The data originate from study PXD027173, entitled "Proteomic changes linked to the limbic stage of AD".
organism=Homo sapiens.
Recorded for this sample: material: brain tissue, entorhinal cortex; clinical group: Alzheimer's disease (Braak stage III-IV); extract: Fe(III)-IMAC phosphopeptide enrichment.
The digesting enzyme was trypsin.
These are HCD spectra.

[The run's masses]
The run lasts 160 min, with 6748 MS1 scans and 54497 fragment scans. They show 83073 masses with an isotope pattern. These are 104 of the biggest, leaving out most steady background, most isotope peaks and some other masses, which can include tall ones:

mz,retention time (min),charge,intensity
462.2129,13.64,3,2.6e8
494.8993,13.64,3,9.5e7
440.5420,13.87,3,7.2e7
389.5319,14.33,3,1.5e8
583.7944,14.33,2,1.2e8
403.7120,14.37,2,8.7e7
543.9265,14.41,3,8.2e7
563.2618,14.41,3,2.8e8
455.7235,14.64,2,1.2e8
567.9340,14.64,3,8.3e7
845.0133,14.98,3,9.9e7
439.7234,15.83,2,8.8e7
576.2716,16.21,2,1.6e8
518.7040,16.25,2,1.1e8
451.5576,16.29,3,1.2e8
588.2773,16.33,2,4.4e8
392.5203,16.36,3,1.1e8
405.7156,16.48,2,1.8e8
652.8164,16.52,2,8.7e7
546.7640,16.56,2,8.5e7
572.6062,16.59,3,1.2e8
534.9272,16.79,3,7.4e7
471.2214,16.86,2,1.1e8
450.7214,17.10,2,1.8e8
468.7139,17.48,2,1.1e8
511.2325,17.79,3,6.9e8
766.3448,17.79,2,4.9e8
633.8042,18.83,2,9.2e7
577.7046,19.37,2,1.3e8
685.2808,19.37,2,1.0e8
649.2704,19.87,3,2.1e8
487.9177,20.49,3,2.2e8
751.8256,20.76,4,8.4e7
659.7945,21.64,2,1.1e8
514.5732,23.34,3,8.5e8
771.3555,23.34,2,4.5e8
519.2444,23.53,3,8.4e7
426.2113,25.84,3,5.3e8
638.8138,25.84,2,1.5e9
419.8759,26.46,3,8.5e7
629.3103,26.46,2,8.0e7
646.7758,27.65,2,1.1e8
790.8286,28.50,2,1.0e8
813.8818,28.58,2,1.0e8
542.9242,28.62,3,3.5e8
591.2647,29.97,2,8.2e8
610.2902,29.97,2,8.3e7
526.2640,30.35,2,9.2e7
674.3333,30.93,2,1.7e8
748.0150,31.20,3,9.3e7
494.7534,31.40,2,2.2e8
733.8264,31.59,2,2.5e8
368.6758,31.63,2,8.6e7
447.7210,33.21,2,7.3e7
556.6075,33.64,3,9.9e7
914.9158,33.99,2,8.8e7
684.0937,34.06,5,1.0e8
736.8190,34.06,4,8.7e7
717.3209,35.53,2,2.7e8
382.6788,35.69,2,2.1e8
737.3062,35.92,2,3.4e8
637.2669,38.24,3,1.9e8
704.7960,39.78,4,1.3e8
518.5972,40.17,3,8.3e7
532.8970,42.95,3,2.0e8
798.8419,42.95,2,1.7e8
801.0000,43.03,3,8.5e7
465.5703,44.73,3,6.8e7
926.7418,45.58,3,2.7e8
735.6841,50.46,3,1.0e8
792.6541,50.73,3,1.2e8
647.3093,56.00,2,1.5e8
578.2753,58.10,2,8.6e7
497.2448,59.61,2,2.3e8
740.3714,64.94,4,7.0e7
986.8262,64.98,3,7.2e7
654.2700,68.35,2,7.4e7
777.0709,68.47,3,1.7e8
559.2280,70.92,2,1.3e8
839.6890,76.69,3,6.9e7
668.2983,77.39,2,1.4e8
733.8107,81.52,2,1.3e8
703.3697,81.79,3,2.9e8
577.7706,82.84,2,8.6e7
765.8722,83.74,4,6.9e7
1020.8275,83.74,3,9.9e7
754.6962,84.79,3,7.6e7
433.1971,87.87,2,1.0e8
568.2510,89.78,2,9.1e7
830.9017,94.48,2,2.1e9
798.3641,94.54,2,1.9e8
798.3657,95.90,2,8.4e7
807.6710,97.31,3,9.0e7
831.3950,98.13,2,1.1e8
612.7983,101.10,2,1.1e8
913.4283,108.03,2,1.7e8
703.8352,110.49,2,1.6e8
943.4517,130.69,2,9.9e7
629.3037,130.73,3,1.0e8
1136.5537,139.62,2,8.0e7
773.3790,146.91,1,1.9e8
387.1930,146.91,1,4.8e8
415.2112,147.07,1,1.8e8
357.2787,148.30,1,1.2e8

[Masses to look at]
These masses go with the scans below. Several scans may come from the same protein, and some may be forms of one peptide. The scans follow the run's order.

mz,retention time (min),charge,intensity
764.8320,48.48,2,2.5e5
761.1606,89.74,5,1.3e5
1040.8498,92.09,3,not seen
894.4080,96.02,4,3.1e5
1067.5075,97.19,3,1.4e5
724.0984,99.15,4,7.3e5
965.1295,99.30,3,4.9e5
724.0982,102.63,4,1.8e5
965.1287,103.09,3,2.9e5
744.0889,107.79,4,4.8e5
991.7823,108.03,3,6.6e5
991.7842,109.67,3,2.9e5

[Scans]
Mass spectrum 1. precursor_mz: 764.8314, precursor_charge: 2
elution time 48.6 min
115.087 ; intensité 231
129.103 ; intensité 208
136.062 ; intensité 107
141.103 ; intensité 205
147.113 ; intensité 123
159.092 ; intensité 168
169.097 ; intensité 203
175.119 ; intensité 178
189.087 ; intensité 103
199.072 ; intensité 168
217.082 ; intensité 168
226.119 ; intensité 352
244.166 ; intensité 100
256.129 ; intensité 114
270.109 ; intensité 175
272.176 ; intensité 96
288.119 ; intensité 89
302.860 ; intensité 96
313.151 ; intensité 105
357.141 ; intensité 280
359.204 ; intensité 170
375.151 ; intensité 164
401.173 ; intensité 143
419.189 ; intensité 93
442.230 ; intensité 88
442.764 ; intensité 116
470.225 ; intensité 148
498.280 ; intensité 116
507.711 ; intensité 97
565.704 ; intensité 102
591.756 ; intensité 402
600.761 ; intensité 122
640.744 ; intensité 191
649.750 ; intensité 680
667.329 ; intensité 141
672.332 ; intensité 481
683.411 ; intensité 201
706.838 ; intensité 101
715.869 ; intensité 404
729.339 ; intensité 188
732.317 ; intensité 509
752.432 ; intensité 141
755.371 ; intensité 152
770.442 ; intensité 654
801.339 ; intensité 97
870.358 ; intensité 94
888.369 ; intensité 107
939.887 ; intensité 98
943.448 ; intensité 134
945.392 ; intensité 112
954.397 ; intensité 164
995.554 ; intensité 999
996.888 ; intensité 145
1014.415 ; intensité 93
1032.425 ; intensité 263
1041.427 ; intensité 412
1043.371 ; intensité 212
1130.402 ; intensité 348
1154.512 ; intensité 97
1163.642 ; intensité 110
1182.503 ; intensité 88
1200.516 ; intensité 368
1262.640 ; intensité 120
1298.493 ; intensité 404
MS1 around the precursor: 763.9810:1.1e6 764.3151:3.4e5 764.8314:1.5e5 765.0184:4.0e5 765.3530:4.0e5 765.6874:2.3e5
Interpreted peaks:
y1	175.119
y3	359.204
y6	672.332
y10	1154.512
b2	217.082
b3	288.119
b4	375.151
y7-H3PO4	755.371
b2-H2O	199.072
b3-H2O	270.109
b4-H2O	357.141
b5-H2O	470.225
a2	189.087
Best candidate: DTASLSTT[Phospho]PSESPR (prob. 0.95)

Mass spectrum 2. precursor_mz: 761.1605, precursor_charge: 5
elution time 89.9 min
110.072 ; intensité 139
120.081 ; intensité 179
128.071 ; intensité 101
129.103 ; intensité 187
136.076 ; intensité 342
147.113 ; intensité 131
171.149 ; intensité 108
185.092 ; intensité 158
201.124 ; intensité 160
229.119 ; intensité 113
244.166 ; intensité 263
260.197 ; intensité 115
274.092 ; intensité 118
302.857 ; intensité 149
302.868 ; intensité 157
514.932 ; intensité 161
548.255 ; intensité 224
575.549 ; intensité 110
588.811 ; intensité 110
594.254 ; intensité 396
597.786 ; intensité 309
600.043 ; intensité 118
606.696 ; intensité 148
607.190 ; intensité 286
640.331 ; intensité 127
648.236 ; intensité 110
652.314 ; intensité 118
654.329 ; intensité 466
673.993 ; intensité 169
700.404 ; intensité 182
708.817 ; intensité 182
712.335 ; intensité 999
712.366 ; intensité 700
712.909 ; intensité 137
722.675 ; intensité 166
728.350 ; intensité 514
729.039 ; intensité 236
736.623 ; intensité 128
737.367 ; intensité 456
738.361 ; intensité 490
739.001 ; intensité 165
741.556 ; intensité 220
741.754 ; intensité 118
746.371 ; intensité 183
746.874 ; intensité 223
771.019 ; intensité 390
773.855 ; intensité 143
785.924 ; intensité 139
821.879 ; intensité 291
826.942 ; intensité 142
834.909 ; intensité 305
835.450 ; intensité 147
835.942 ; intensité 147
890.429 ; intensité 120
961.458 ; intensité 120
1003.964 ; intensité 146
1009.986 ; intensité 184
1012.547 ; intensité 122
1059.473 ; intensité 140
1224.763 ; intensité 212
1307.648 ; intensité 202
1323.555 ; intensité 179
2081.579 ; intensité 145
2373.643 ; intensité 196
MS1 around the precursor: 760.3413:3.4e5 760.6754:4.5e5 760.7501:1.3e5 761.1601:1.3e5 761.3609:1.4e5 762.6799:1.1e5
Interpreted peaks:
y1	147.113
y14^2	821.879
y14^3	548.255
y20^3	771.019
b10^2	597.786
b11	1307.648
b11^2	654.329
b13^2	746.371
y1-H2O	129.103
y17-H3PO4^2	961.458
y18-H3PO4^2	1009.986
b13-H2O^2	737.367
b15-NH3^2	834.909
Imm-H	110.072
b13^2 isotope	746.874
Best candidate: VKEVHDELEDLPSPPPPLS[Phospho]PPPTTS[Phospho]PHKQTEDK (prob. 0.35); or VKEVHDELEDLPSPPPPLS[Phospho]PPPTTSPHKQT[Phospho]EDK (prob. 0.10); or VKEVHDELEDLPSPPPPLS[Phospho]PPPTT[Phospho]SPHKQTEDK (prob. 0.05)

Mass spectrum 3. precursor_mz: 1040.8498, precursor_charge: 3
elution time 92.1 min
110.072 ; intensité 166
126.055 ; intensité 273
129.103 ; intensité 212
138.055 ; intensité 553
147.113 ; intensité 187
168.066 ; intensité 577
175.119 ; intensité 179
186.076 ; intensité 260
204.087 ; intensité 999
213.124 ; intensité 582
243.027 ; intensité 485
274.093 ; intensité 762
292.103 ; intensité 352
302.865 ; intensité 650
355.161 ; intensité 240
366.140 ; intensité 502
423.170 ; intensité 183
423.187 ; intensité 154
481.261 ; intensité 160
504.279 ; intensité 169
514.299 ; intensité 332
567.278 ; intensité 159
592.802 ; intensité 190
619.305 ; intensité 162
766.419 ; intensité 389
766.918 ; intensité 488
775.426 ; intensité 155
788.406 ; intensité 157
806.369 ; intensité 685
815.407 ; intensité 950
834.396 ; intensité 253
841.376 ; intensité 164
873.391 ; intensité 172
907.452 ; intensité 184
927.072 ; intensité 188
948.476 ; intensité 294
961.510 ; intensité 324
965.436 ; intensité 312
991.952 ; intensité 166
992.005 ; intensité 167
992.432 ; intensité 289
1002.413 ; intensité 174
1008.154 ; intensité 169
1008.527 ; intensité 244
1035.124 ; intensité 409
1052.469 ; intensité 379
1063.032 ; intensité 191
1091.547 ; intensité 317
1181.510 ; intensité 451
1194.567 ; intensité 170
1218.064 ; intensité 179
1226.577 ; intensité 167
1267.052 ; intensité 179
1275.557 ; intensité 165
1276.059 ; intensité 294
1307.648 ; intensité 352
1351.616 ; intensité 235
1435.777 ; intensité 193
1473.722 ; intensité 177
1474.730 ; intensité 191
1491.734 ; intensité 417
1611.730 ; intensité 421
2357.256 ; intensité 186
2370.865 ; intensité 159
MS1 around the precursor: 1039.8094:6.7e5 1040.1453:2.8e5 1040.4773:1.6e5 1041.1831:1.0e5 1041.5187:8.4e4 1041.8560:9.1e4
Interpreted peaks:
y1	147.113
y9	961.510
y9^2	481.261
y15^2	815.407
y17^2	907.452
b10	1194.567
b11	1307.648
b13	1491.734
y1-H2O	129.103
y15-H3PO4^2	766.419
b13-H2O	1473.722
Imm-H	110.072
y15-H3PO4^2 isotope	766.918
b13-H2O isotope	1474.730
Best candidate: VKEVHDELEDLPSPPPPLS[Phospho]PPPTTSPHK (prob. 0.60)

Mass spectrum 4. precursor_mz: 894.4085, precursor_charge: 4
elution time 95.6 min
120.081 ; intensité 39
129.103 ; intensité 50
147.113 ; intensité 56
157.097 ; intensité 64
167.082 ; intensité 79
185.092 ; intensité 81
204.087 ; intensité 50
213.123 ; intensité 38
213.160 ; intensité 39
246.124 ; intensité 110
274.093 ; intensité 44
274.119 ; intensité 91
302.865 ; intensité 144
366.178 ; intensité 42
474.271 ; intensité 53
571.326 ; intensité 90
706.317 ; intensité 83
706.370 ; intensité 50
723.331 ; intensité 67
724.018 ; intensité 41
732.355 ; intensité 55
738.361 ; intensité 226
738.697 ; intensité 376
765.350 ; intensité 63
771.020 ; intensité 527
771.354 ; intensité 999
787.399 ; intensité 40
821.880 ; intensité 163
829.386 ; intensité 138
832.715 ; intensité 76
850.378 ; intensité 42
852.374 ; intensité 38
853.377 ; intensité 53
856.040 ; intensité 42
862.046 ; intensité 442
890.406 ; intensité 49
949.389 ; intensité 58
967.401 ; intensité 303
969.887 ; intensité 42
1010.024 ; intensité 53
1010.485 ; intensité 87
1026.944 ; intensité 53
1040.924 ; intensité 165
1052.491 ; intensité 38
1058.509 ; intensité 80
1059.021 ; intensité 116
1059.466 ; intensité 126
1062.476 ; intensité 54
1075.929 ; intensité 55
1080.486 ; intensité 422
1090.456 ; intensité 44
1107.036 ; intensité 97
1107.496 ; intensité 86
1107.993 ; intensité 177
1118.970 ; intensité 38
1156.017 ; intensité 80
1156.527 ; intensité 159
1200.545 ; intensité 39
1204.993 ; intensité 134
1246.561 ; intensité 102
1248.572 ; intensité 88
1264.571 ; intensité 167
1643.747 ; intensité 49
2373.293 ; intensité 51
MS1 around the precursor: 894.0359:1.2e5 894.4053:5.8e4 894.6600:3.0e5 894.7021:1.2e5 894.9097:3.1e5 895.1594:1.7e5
Interpreted peaks:
y1	147.113
y14^2	821.880
y18^3	706.317
y19^2	1107.496
y20^2	1156.017
y20^3	771.020
b3	366.178
b6	723.331
b7	852.374
b8	967.401
b9	1080.486
b11	1264.571
y1-H2O	129.103
y19-H3PO4^2	1058.509
y20-H3PO4^2	1107.036
b8-H2O	949.389
b9-H2O	1062.476
b11-H2O	1246.561
a9	1052.491
y20^3 isotope	771.354
y19^2 isotope	1107.993
y20^2 isotope	1156.527
Best candidate: EVHDELEDLPSPPPPLS[Phospho]PPPTTS[Phospho]PHKQTEDK (prob. 0.65); or EVHDELEDLPSPPPPLS[Phospho]PPPTT[Phospho]SPHKQTEDK (prob. 0.15); or EVHDELEDLPSPPPPLS[Phospho]PPPT[Phospho]TSPHKQTEDK (prob. 0.05)

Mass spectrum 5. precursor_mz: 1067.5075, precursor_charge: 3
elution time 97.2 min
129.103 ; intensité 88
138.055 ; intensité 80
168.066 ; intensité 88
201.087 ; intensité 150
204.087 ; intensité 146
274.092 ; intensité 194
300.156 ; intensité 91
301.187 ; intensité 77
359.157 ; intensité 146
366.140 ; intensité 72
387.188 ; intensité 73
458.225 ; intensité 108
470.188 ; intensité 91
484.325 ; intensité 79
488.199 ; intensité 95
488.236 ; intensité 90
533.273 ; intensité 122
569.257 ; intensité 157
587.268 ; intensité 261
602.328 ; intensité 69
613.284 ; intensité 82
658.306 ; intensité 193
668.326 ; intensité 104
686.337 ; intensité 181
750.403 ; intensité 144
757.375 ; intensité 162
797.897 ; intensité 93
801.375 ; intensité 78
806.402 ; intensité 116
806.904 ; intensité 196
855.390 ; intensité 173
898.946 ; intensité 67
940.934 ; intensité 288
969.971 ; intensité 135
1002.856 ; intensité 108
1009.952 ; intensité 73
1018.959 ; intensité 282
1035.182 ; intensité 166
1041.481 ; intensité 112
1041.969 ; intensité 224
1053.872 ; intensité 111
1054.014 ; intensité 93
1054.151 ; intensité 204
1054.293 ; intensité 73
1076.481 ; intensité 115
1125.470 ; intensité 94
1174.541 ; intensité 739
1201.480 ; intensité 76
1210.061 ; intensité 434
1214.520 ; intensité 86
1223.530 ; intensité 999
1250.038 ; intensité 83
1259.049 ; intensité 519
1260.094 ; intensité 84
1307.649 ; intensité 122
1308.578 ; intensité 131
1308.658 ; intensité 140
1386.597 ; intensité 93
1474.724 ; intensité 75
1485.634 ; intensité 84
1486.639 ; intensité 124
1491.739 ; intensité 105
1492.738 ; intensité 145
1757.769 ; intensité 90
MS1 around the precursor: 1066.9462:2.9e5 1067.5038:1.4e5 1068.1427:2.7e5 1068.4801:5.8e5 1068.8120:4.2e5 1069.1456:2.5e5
Interpreted peaks:
y9	1041.481
y15^2	855.390
b11	1307.649
b13	1491.739
y1-H2O	129.103
y15-H3PO4^2	806.402
b13-NH3	1474.724
y15-H3PO4^2 isotope	806.904
b11 isotope	1308.658
b13 isotope	1492.738
Best candidate: VKEVHDELEDLPSPPPPLS[Phospho]PPPTTS[Phospho]PHK (prob. 0.45); or VKEVHDELEDLPSPPPPLS[Phospho]PPPT[Phospho]TSPHK (prob. 0.05); or VKEVHDELEDLPSPPPPLS[Phospho]PPPTT[Phospho]SPHK (prob. 0.05)

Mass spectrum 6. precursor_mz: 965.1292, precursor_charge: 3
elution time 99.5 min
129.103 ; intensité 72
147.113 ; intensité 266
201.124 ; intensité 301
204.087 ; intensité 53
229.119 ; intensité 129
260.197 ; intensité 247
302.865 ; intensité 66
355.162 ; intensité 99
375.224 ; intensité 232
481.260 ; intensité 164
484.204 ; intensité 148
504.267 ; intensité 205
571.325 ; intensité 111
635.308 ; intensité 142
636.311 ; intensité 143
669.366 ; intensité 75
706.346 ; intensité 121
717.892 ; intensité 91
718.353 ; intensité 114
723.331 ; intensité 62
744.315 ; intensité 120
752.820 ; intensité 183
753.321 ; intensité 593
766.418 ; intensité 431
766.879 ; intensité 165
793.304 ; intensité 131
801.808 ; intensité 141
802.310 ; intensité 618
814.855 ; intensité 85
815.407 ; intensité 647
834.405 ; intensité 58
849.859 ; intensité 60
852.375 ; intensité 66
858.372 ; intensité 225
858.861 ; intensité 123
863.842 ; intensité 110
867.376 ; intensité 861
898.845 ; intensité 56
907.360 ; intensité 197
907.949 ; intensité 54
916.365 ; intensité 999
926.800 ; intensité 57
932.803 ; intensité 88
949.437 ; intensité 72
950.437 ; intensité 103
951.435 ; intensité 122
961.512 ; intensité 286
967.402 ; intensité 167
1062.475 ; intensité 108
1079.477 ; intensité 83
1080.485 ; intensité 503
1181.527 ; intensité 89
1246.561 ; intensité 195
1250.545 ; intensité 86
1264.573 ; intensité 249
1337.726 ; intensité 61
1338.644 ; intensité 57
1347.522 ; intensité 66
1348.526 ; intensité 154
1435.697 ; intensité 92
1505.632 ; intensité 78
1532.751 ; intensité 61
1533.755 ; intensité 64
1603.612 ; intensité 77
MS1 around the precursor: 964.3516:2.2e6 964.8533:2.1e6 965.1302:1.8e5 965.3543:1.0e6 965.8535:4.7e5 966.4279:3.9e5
Interpreted peaks:
y1	147.113
y9	961.512
y9^2	481.260
y12	1338.644
y13	1435.697
y13^2	718.353
y14	1532.751
y14^2	766.879
y15^2	815.407
b2	229.119
b6	723.331
b7	852.375
b8	967.402
b8^2	484.204
b9	1080.485
b11	1264.573
y1-H2O	129.103
y13-H3PO4	1337.726
y13-H3PO4^2	669.366
y14-H3PO4^2	717.892
y15-H3PO4^2	766.418
b9-H2O	1062.475
b11-H2O	1246.561
a2	201.124
y14 isotope	1533.755
Best candidate: EVHDELEDLPSPPPPLS[Phospho]PPPTTSPHK (prob. 0.90)

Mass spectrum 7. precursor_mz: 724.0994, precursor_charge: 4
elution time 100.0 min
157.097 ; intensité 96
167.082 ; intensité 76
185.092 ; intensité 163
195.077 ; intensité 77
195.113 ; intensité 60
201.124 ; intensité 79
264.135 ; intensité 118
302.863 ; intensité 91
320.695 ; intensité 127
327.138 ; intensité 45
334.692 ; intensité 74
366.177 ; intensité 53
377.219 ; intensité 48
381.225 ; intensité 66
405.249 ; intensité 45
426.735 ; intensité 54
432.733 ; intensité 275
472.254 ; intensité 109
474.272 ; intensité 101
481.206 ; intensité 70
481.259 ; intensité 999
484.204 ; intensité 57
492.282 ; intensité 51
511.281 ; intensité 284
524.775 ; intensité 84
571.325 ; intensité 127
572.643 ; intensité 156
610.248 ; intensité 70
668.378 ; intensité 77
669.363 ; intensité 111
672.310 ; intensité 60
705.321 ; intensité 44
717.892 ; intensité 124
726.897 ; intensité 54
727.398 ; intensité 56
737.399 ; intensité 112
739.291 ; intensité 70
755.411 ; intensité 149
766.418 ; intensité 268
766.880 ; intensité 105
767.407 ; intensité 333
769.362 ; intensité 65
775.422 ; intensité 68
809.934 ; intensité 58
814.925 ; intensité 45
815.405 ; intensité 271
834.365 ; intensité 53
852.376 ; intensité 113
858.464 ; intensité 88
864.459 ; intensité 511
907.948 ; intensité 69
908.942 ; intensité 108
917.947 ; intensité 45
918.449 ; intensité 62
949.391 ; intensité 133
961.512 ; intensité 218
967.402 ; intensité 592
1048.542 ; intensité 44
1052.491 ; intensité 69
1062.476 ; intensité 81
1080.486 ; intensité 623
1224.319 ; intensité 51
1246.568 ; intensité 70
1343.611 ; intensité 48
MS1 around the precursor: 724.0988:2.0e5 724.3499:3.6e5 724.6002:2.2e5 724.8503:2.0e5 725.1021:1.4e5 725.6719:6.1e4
The same neutral mass as scan 6, at another charge and at about the same time. The peaks in common include that scan's b7, b8, b8^2, b9, y9, y9^2, y14^2 and y15^2.
Interpreted peaks:
y3	381.225
y7	767.407
y8	864.459
y8^2	432.733
y9	961.512
y9^2	481.259
y14^2	766.880
y15^2	815.405
b3	366.177
b4	481.206
b5	610.248
b7	852.376
b8	967.402
b8^2	484.204
b9	1080.486
y9-H2O^2	472.254
y13-H3PO4^2	669.363
y14-H3PO4^2	717.892
y15-H3PO4^2	766.418
y16-H3PO4^2	809.934
y17-H3PO4^2	858.464
b6-H2O	705.321
b7-H2O	834.365
b8-H2O	949.391
b9-H2O	1062.476
b11-H2O	1246.568
b12-H2O	1343.611
b12-H2O^2	672.310
b14-H2O^2	769.362
b17-H3PO4^2	917.947
a2	201.124
a9	1052.491
int. PS-CO	157.097
int. PS-H2O	167.082
int. PS	185.092
int. PP	195.113
int. PPPL	405.249
b17-H3PO4^2 isotope	918.449
Best candidate: EVHDELEDLPSPPPPLS[Phospho]PPPTTSPHK (prob. 0.65); or EVHDELEDLPS[Phospho]PPPPLSPPPTTSPHK (prob. 0.30)

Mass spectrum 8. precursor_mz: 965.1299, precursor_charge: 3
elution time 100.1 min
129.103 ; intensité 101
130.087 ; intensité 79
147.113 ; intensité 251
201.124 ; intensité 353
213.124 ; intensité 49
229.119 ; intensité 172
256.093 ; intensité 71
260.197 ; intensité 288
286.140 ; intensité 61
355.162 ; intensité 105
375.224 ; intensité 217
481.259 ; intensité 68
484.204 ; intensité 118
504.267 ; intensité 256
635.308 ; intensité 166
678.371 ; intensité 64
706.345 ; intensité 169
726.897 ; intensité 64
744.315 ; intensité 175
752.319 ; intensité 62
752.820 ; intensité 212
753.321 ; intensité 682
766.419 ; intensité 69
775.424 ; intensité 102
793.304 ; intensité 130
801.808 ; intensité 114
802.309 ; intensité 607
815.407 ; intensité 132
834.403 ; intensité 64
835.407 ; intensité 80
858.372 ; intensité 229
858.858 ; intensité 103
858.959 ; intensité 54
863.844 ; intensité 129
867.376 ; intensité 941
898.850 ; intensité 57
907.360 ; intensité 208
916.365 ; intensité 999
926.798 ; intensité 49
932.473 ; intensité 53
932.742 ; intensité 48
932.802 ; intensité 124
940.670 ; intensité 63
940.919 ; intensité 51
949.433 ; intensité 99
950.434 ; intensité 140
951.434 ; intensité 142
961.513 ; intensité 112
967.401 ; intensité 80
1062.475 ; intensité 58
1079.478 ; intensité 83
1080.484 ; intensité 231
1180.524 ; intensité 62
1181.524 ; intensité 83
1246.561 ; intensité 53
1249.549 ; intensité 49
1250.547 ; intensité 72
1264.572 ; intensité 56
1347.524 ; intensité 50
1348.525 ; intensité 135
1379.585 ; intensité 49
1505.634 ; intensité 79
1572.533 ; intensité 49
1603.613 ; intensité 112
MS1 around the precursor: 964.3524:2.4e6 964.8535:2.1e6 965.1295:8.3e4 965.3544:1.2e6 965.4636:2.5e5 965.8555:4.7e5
The same precursor as scan 6. A modification may sit on another residue here, which would move the fragments between the two sites. Shared peaks include that scan's b2, b8, b8^2, b9, y1, y9 and y9^2.
Interpreted peaks:
y1	147.113
y9	961.513
y9^2	481.259
y13^2	678.371
y14^2	726.897
y15^2	775.424
b2	229.119
b8	967.401
b8^2	484.204
b9	1080.484
y1-H2O	129.103
y1-NH3	130.087
y15-H2O^2	766.419
b9-H2O	1062.475
b11-H3PO4	1246.561
a2	201.124
precursor-H3PO4^3	932.473
precursor-H3PO4^3 isotope	932.802
Best candidate: EVHDELEDLPS[Phospho]PPPPLSPPPTTSPHK (prob. 0.55); or EVHDELEDLPSPPPPLS[Phospho]PPPTTSPHK (prob. 0.30)

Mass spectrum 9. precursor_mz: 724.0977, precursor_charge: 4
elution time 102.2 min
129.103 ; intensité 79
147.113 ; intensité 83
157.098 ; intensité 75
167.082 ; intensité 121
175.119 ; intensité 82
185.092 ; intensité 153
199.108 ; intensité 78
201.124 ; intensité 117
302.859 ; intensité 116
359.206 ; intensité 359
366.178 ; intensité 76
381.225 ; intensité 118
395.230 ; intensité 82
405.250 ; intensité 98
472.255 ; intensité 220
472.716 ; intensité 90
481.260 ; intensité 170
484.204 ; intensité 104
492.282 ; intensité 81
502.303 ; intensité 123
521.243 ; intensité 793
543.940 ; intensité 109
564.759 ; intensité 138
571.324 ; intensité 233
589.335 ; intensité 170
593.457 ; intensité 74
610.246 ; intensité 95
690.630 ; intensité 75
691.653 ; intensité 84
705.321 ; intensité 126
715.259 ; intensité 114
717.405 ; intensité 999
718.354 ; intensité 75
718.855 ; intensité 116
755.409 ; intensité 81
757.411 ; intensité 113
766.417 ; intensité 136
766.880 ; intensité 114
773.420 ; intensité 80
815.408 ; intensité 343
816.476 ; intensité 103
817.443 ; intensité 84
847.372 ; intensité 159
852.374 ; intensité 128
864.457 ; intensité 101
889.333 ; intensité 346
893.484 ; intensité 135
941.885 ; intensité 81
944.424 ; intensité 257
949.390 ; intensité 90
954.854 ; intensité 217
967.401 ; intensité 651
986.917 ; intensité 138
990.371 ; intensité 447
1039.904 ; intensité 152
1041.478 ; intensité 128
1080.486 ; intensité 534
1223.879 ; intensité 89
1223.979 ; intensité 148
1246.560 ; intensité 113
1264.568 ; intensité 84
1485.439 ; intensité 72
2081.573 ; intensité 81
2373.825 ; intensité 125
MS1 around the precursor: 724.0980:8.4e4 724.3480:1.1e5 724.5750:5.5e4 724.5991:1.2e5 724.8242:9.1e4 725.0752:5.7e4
Same neutral mass as scan 6, in a different charge state, but 3 min later. A modification may sit on another residue here, which would move the fragments between the two sites. Shared peaks include scan 6's b8, b8^2, b9, b11, y1, y13^2, y14^2 and y15^2.
Interpreted peaks:
y1	147.113
y3	381.225
y7	847.372
y8	944.424
y8^2	472.716
y9	1041.478
y9^2	521.243
y10^2	564.759
y13^2	718.354
y14^2	766.880
y15^2	815.408
y15^3	543.940
b3	366.178
b5	610.246
b7	852.374
b8	967.401
b8^2	484.204
b9	1080.486
b11	1264.568
y1-H2O	129.103
y9-H3PO4^2	472.255
y15-H3PO4^2	766.417
b6-H2O	705.321
b8-H2O	949.390
b11-H2O	1246.560
a2	201.124
int. PS-CO	157.098
int. PS-H2O	167.082
int. PS	185.092
int. PT	199.108
int. LPSP	395.230
int. PPPL	405.250
int. PPPLS	492.282
int. PPPPL	502.303
int. PPPPLS	589.335
y13^2 isotope	718.855
Best candidate: EVHDELEDLPSPPPPLSPPPTTS[Phospho]PHK (prob. 0.80); or EVHDELEDLPSPPPPLSPPPTT[Phospho]SPHK (prob. 0.10); or EVHDELEDLPSPPPPLSPPPT[Phospho]TSPHK (prob. 0.10)

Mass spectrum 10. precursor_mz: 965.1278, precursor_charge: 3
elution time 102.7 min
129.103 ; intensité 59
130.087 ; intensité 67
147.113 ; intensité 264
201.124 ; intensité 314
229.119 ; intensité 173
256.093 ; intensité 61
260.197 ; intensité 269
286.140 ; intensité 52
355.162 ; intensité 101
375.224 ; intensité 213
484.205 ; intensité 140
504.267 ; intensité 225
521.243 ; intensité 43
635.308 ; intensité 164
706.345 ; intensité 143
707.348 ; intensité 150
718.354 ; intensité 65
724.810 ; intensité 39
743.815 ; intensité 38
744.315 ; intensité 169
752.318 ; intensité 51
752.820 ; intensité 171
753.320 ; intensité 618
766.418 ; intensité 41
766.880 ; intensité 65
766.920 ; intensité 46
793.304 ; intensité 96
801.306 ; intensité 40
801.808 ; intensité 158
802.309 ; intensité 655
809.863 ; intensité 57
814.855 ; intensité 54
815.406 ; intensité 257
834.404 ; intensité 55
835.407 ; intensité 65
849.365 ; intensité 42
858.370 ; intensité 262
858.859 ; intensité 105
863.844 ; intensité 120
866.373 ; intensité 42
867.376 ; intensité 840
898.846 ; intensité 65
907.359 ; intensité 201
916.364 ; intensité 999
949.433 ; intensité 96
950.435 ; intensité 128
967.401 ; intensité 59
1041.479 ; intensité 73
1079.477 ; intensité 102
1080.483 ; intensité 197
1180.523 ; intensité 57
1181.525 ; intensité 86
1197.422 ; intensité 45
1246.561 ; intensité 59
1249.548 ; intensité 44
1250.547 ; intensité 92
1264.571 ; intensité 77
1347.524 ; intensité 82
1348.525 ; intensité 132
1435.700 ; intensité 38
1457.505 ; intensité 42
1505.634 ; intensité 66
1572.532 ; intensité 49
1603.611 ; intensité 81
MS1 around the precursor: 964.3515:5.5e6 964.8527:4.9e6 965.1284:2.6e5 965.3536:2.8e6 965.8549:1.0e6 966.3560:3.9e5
Same precursor as scan 6, but 3 min later. A modification may sit on another residue here, which would move the fragments between the two sites. Recurring here: that scan's b8^2, b9, b11, y1, y13, y13^2, y14^2 and y15^2.
Interpreted peaks:
y1	147.113
y9	1041.479
y9^2	521.243
y13	1435.700
y13^2	718.354
y14^2	766.880
y15^2	815.406
b2	229.119
b8	967.401
b8^2	484.205
b9	1080.483
b11	1264.571
y1-H2O	129.103
y1-NH3	130.087
y15-H3PO4^2	766.418
b11-H2O	1246.561
a2	201.124
y15-H3PO4^2 isotope	766.920
Best candidate: EVHDELEDLPSPPPPLSPPPTTS[Phospho]PHK (prob. 0.70); or EVHDELEDLPSPPPPLSPPPTT[Phospho]SPHK (prob. 0.10); or EVHDELEDLPSPPPPLSPPPT[Phospho]TSPHK (prob. 0.10)

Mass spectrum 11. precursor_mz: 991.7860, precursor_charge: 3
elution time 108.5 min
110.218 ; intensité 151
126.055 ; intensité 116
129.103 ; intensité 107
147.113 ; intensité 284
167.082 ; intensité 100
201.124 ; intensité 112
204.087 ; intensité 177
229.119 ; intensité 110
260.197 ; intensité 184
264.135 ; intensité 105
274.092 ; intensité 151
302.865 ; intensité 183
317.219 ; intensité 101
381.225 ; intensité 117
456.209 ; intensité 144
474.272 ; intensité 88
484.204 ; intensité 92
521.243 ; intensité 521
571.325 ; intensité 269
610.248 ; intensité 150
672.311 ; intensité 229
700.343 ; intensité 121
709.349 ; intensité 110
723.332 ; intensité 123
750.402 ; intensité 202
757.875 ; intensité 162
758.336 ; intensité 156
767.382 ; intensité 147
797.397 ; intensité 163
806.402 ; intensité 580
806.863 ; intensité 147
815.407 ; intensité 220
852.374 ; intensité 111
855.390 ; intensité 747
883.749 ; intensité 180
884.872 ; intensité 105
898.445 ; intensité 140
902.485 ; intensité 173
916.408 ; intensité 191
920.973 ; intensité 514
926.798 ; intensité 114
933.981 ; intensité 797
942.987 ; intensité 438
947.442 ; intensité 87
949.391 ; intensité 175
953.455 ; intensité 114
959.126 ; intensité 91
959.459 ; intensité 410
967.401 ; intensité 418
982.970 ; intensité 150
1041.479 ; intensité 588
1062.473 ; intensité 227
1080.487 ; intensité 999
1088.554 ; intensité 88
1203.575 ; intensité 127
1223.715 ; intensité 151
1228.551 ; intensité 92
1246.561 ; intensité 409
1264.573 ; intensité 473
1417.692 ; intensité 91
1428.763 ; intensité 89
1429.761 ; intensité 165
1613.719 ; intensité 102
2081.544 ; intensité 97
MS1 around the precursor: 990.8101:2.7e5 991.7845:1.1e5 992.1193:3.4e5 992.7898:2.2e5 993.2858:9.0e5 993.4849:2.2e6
Against scan 6, the neutral mass is about 79.97 Da heavier. The peaks in common include that scan's b2, b6, b7, b8, b8^2, b9, b11 and y1. Shifted by that mass, divided by the ion's charge: that scan's y9 to 1041.479, y9^2 to 521.243, y13^2 to 758.336, y14^2 to 806.863, y15^2 to 855.390.
Interpreted peaks:
y1	147.113
y3	381.225
y9	1041.479
y9^2	521.243
y13^2	758.336
y14^2	806.863
y15^2	855.390
y17^2	947.442
b2	229.119
b5	610.248
b6	723.332
b7	852.374
b8	967.401
b8^2	484.204
b9	1080.487
b11	1264.573
y1-H2O	129.103
y13-H3PO4	1417.692
y13-H3PO4^2	709.349
y14-H3PO4^2	757.875
y15-H3PO4^2	806.402
y17-H3PO4^2	898.445
b8-H2O	949.391
b9-H2O	1062.473
b11-H2O	1246.561
b12-H2O^2	672.311
a2	201.124
precursor-H3PO4^3	959.126
Best candidate: EVHDELEDLPSPPPPLS[Phospho]PPPTTS[Phospho]PHK (prob. 0.70); or EVHDELEDLPSPPPPLS[Phospho]PPPT[Phospho]TSPHK (prob. 0.10); or EVHDELEDLPSPPPPLS[Phospho]PPPTT[Phospho]SPHK (prob. 0.10)

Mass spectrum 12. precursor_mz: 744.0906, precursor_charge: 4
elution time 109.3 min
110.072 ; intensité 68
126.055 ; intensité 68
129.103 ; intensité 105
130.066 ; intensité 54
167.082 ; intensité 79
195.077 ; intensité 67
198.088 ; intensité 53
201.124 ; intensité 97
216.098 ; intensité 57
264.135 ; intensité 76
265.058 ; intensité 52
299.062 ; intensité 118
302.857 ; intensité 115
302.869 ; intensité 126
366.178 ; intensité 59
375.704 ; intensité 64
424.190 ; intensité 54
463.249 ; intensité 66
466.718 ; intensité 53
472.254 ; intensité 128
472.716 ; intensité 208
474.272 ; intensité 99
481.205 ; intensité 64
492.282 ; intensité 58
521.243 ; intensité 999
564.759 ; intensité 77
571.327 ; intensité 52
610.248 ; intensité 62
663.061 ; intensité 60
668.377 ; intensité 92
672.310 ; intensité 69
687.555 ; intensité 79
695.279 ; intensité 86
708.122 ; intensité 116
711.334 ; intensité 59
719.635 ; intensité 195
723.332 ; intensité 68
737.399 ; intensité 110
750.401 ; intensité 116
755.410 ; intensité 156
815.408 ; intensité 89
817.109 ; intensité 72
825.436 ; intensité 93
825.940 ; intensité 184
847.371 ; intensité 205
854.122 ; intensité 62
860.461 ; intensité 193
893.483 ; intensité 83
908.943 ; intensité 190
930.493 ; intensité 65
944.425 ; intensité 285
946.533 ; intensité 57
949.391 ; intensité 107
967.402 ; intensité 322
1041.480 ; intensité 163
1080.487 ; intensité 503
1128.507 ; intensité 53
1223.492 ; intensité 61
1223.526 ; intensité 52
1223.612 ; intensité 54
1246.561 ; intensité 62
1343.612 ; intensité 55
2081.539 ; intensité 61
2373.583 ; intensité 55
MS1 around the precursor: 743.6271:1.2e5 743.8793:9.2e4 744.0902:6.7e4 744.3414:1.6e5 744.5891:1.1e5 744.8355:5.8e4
Against scan 6, this peptide measures about 79.97 Da heavier. Recurring here: scan 6's b6, b8, b9 and y15^2. Moved by the same mass, divided by the ion's charge: that scan's y9 to 1041.480, y9^2 to 521.243.
Interpreted peaks:
y7	847.371
y7^2	424.190
y8	944.425
y8^2	472.716
y9	1041.480
y9^2	521.243
y10	1128.507
y10^2	564.759
y15^2	815.408
b3	366.178
b4	481.205
b5	610.248
b6	723.332
b8	967.402
b9	1080.487
y1-H2O	129.103
y9-H3PO4^2	472.254
b8-H2O	949.391
b11-H3PO4	1246.561
b12-H3PO4	1343.612
b12-H3PO4^2	672.310
a2	201.124
int. PS[Phospho]	265.058
int. PPPLS	492.282
Imm-H	110.072
Best candidate: EVHDELEDLPS[Phospho]PPPPLSPPPTTS[Phospho]PHK (prob. 0.70); or EVHDELEDLPS[Phospho]PPPPLSPPPTT[Phospho]SPHK (prob. 0.10); or EVHDELEDLPS[Phospho]PPPPLSPPPT[Phospho]TSPHK (prob. 0.05)

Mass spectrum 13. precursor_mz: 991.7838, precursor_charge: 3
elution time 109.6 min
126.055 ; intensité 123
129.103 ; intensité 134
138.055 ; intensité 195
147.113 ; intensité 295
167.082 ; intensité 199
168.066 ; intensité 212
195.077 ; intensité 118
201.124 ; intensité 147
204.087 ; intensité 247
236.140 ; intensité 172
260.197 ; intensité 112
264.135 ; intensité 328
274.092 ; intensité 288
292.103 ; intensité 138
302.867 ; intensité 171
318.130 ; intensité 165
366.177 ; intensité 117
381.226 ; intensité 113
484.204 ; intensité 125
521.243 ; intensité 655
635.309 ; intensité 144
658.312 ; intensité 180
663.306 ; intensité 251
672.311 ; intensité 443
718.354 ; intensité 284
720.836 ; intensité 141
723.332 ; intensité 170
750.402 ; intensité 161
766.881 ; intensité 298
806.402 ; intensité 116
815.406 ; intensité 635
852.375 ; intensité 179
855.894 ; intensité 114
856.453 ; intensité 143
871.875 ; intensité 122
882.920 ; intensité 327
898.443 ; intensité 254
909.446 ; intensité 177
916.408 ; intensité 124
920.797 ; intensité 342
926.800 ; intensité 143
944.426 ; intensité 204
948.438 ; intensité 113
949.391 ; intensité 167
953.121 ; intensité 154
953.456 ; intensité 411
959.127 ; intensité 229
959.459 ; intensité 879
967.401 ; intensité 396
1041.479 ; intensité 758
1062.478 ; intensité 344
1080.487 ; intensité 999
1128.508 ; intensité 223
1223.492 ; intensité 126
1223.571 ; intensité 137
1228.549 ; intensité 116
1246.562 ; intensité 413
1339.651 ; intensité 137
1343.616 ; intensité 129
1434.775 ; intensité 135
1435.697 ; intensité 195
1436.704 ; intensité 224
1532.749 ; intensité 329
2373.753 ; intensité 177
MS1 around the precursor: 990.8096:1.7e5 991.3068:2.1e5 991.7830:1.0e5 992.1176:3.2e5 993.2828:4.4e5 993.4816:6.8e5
Compared with scan 6, this peptide measures about 79.96 Da heavier. Recurring here: that scan's b8^2, b9, y1, y13, y13^2, y14, y14^2 and y15^2. Shifted by that mass, divided by the ion's charge: that scan's y9 to 1041.479, y9^2 to 521.243.
Interpreted peaks:
y1	147.113
y3	381.226
y8	944.426
y9	1041.479
y9^2	521.243
y10	1128.508
y13	1435.697
y13^2	718.354
y14	1532.749
y14^2	766.881
y15^2	815.406
b3	366.177
b6	723.332
b7	852.375
b8	967.401
b8^2	484.204
b9	1080.487
y1-H2O	129.103
y14-H3PO4	1434.775
y15-H2O^2	806.402
y17-H3PO4^2	898.443
b8-H2O	949.391
b9-H2O	1062.478
b11-H3PO4	1246.562
b12-H3PO4	1343.616
b12-H3PO4^2	672.311
b13-H3PO4^2	720.836
a2	201.124
precursor-H3PO4^3	959.127
y13 isotope	1436.704
Best candidate: EVHDELEDLPS[Phospho]PPPPLSPPPTTS[Phospho]PHK (prob. 0.80); or EVHDELEDLPS[Phospho]PPPPLSPPPT[Phospho]TSPHK (prob. 0.10); or EVHDELEDLPS[Phospho]PPPPLSPPPTT[Phospho]SPHK (prob. 0.10)

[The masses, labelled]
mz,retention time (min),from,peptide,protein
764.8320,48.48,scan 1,DTASLSTT[Phospho]PSESPR,GPHN
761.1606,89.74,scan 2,VKEVHDELEDLPSPPPPLS[Phospho]PPPTTS[Phospho]PHKQTEDK (only a guess),"GPHN, if the peptide is right"
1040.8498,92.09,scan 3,VKEVHDELEDLPSPPPPLS[Phospho]PPPTTSPHK (uncertain),"GPHN, if the peptide is right"
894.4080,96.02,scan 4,EVHDELEDLPSPPPPLS[Phospho]PPPTTS[Phospho]PHKQTEDK (site uncertain),GPHN
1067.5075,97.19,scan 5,VKEVHDELEDLPSPPPPLS[Phospho]PPPTTS[Phospho]PHK (only a guess),"GPHN, if the peptide is right"
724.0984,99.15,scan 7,EVHDELEDLPSPPPPLS[Phospho]PPPTTSPHK (site uncertain),GPHN
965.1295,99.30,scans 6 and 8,EVHDELEDLPSPPPPLS[Phospho]PPPTTSPHK,GPHN
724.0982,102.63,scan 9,EVHDELEDLPSPPPPLSPPPTTS[Phospho]PHK (site uncertain),GPHN
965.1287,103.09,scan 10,EVHDELEDLPSPPPPLSPPPTTS[Phospho]PHK (site uncertain),GPHN
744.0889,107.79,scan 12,EVHDELEDLPS[Phospho]PPPPLSPPPTTS[Phospho]PHK (site uncertain),GPHN
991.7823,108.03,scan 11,EVHDELEDLPSPPPPLS[Phospho]PPPTTS[Phospho]PHK (site uncertain),GPHN
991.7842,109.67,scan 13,EVHDELEDLPS[Phospho]PPPPLSPPPTTS[Phospho]PHK (site uncertain),GPHN

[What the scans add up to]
- Scans 1, 4, 6, 7, 8, 9, 10, 11, 12 and 13: 3 peptides of Gephyrin (GPHN, Q9NQX3). These scans cover residues 178-208 and 259-272 of its 736 residues. Scans 2, 3 and 5 may belong here too.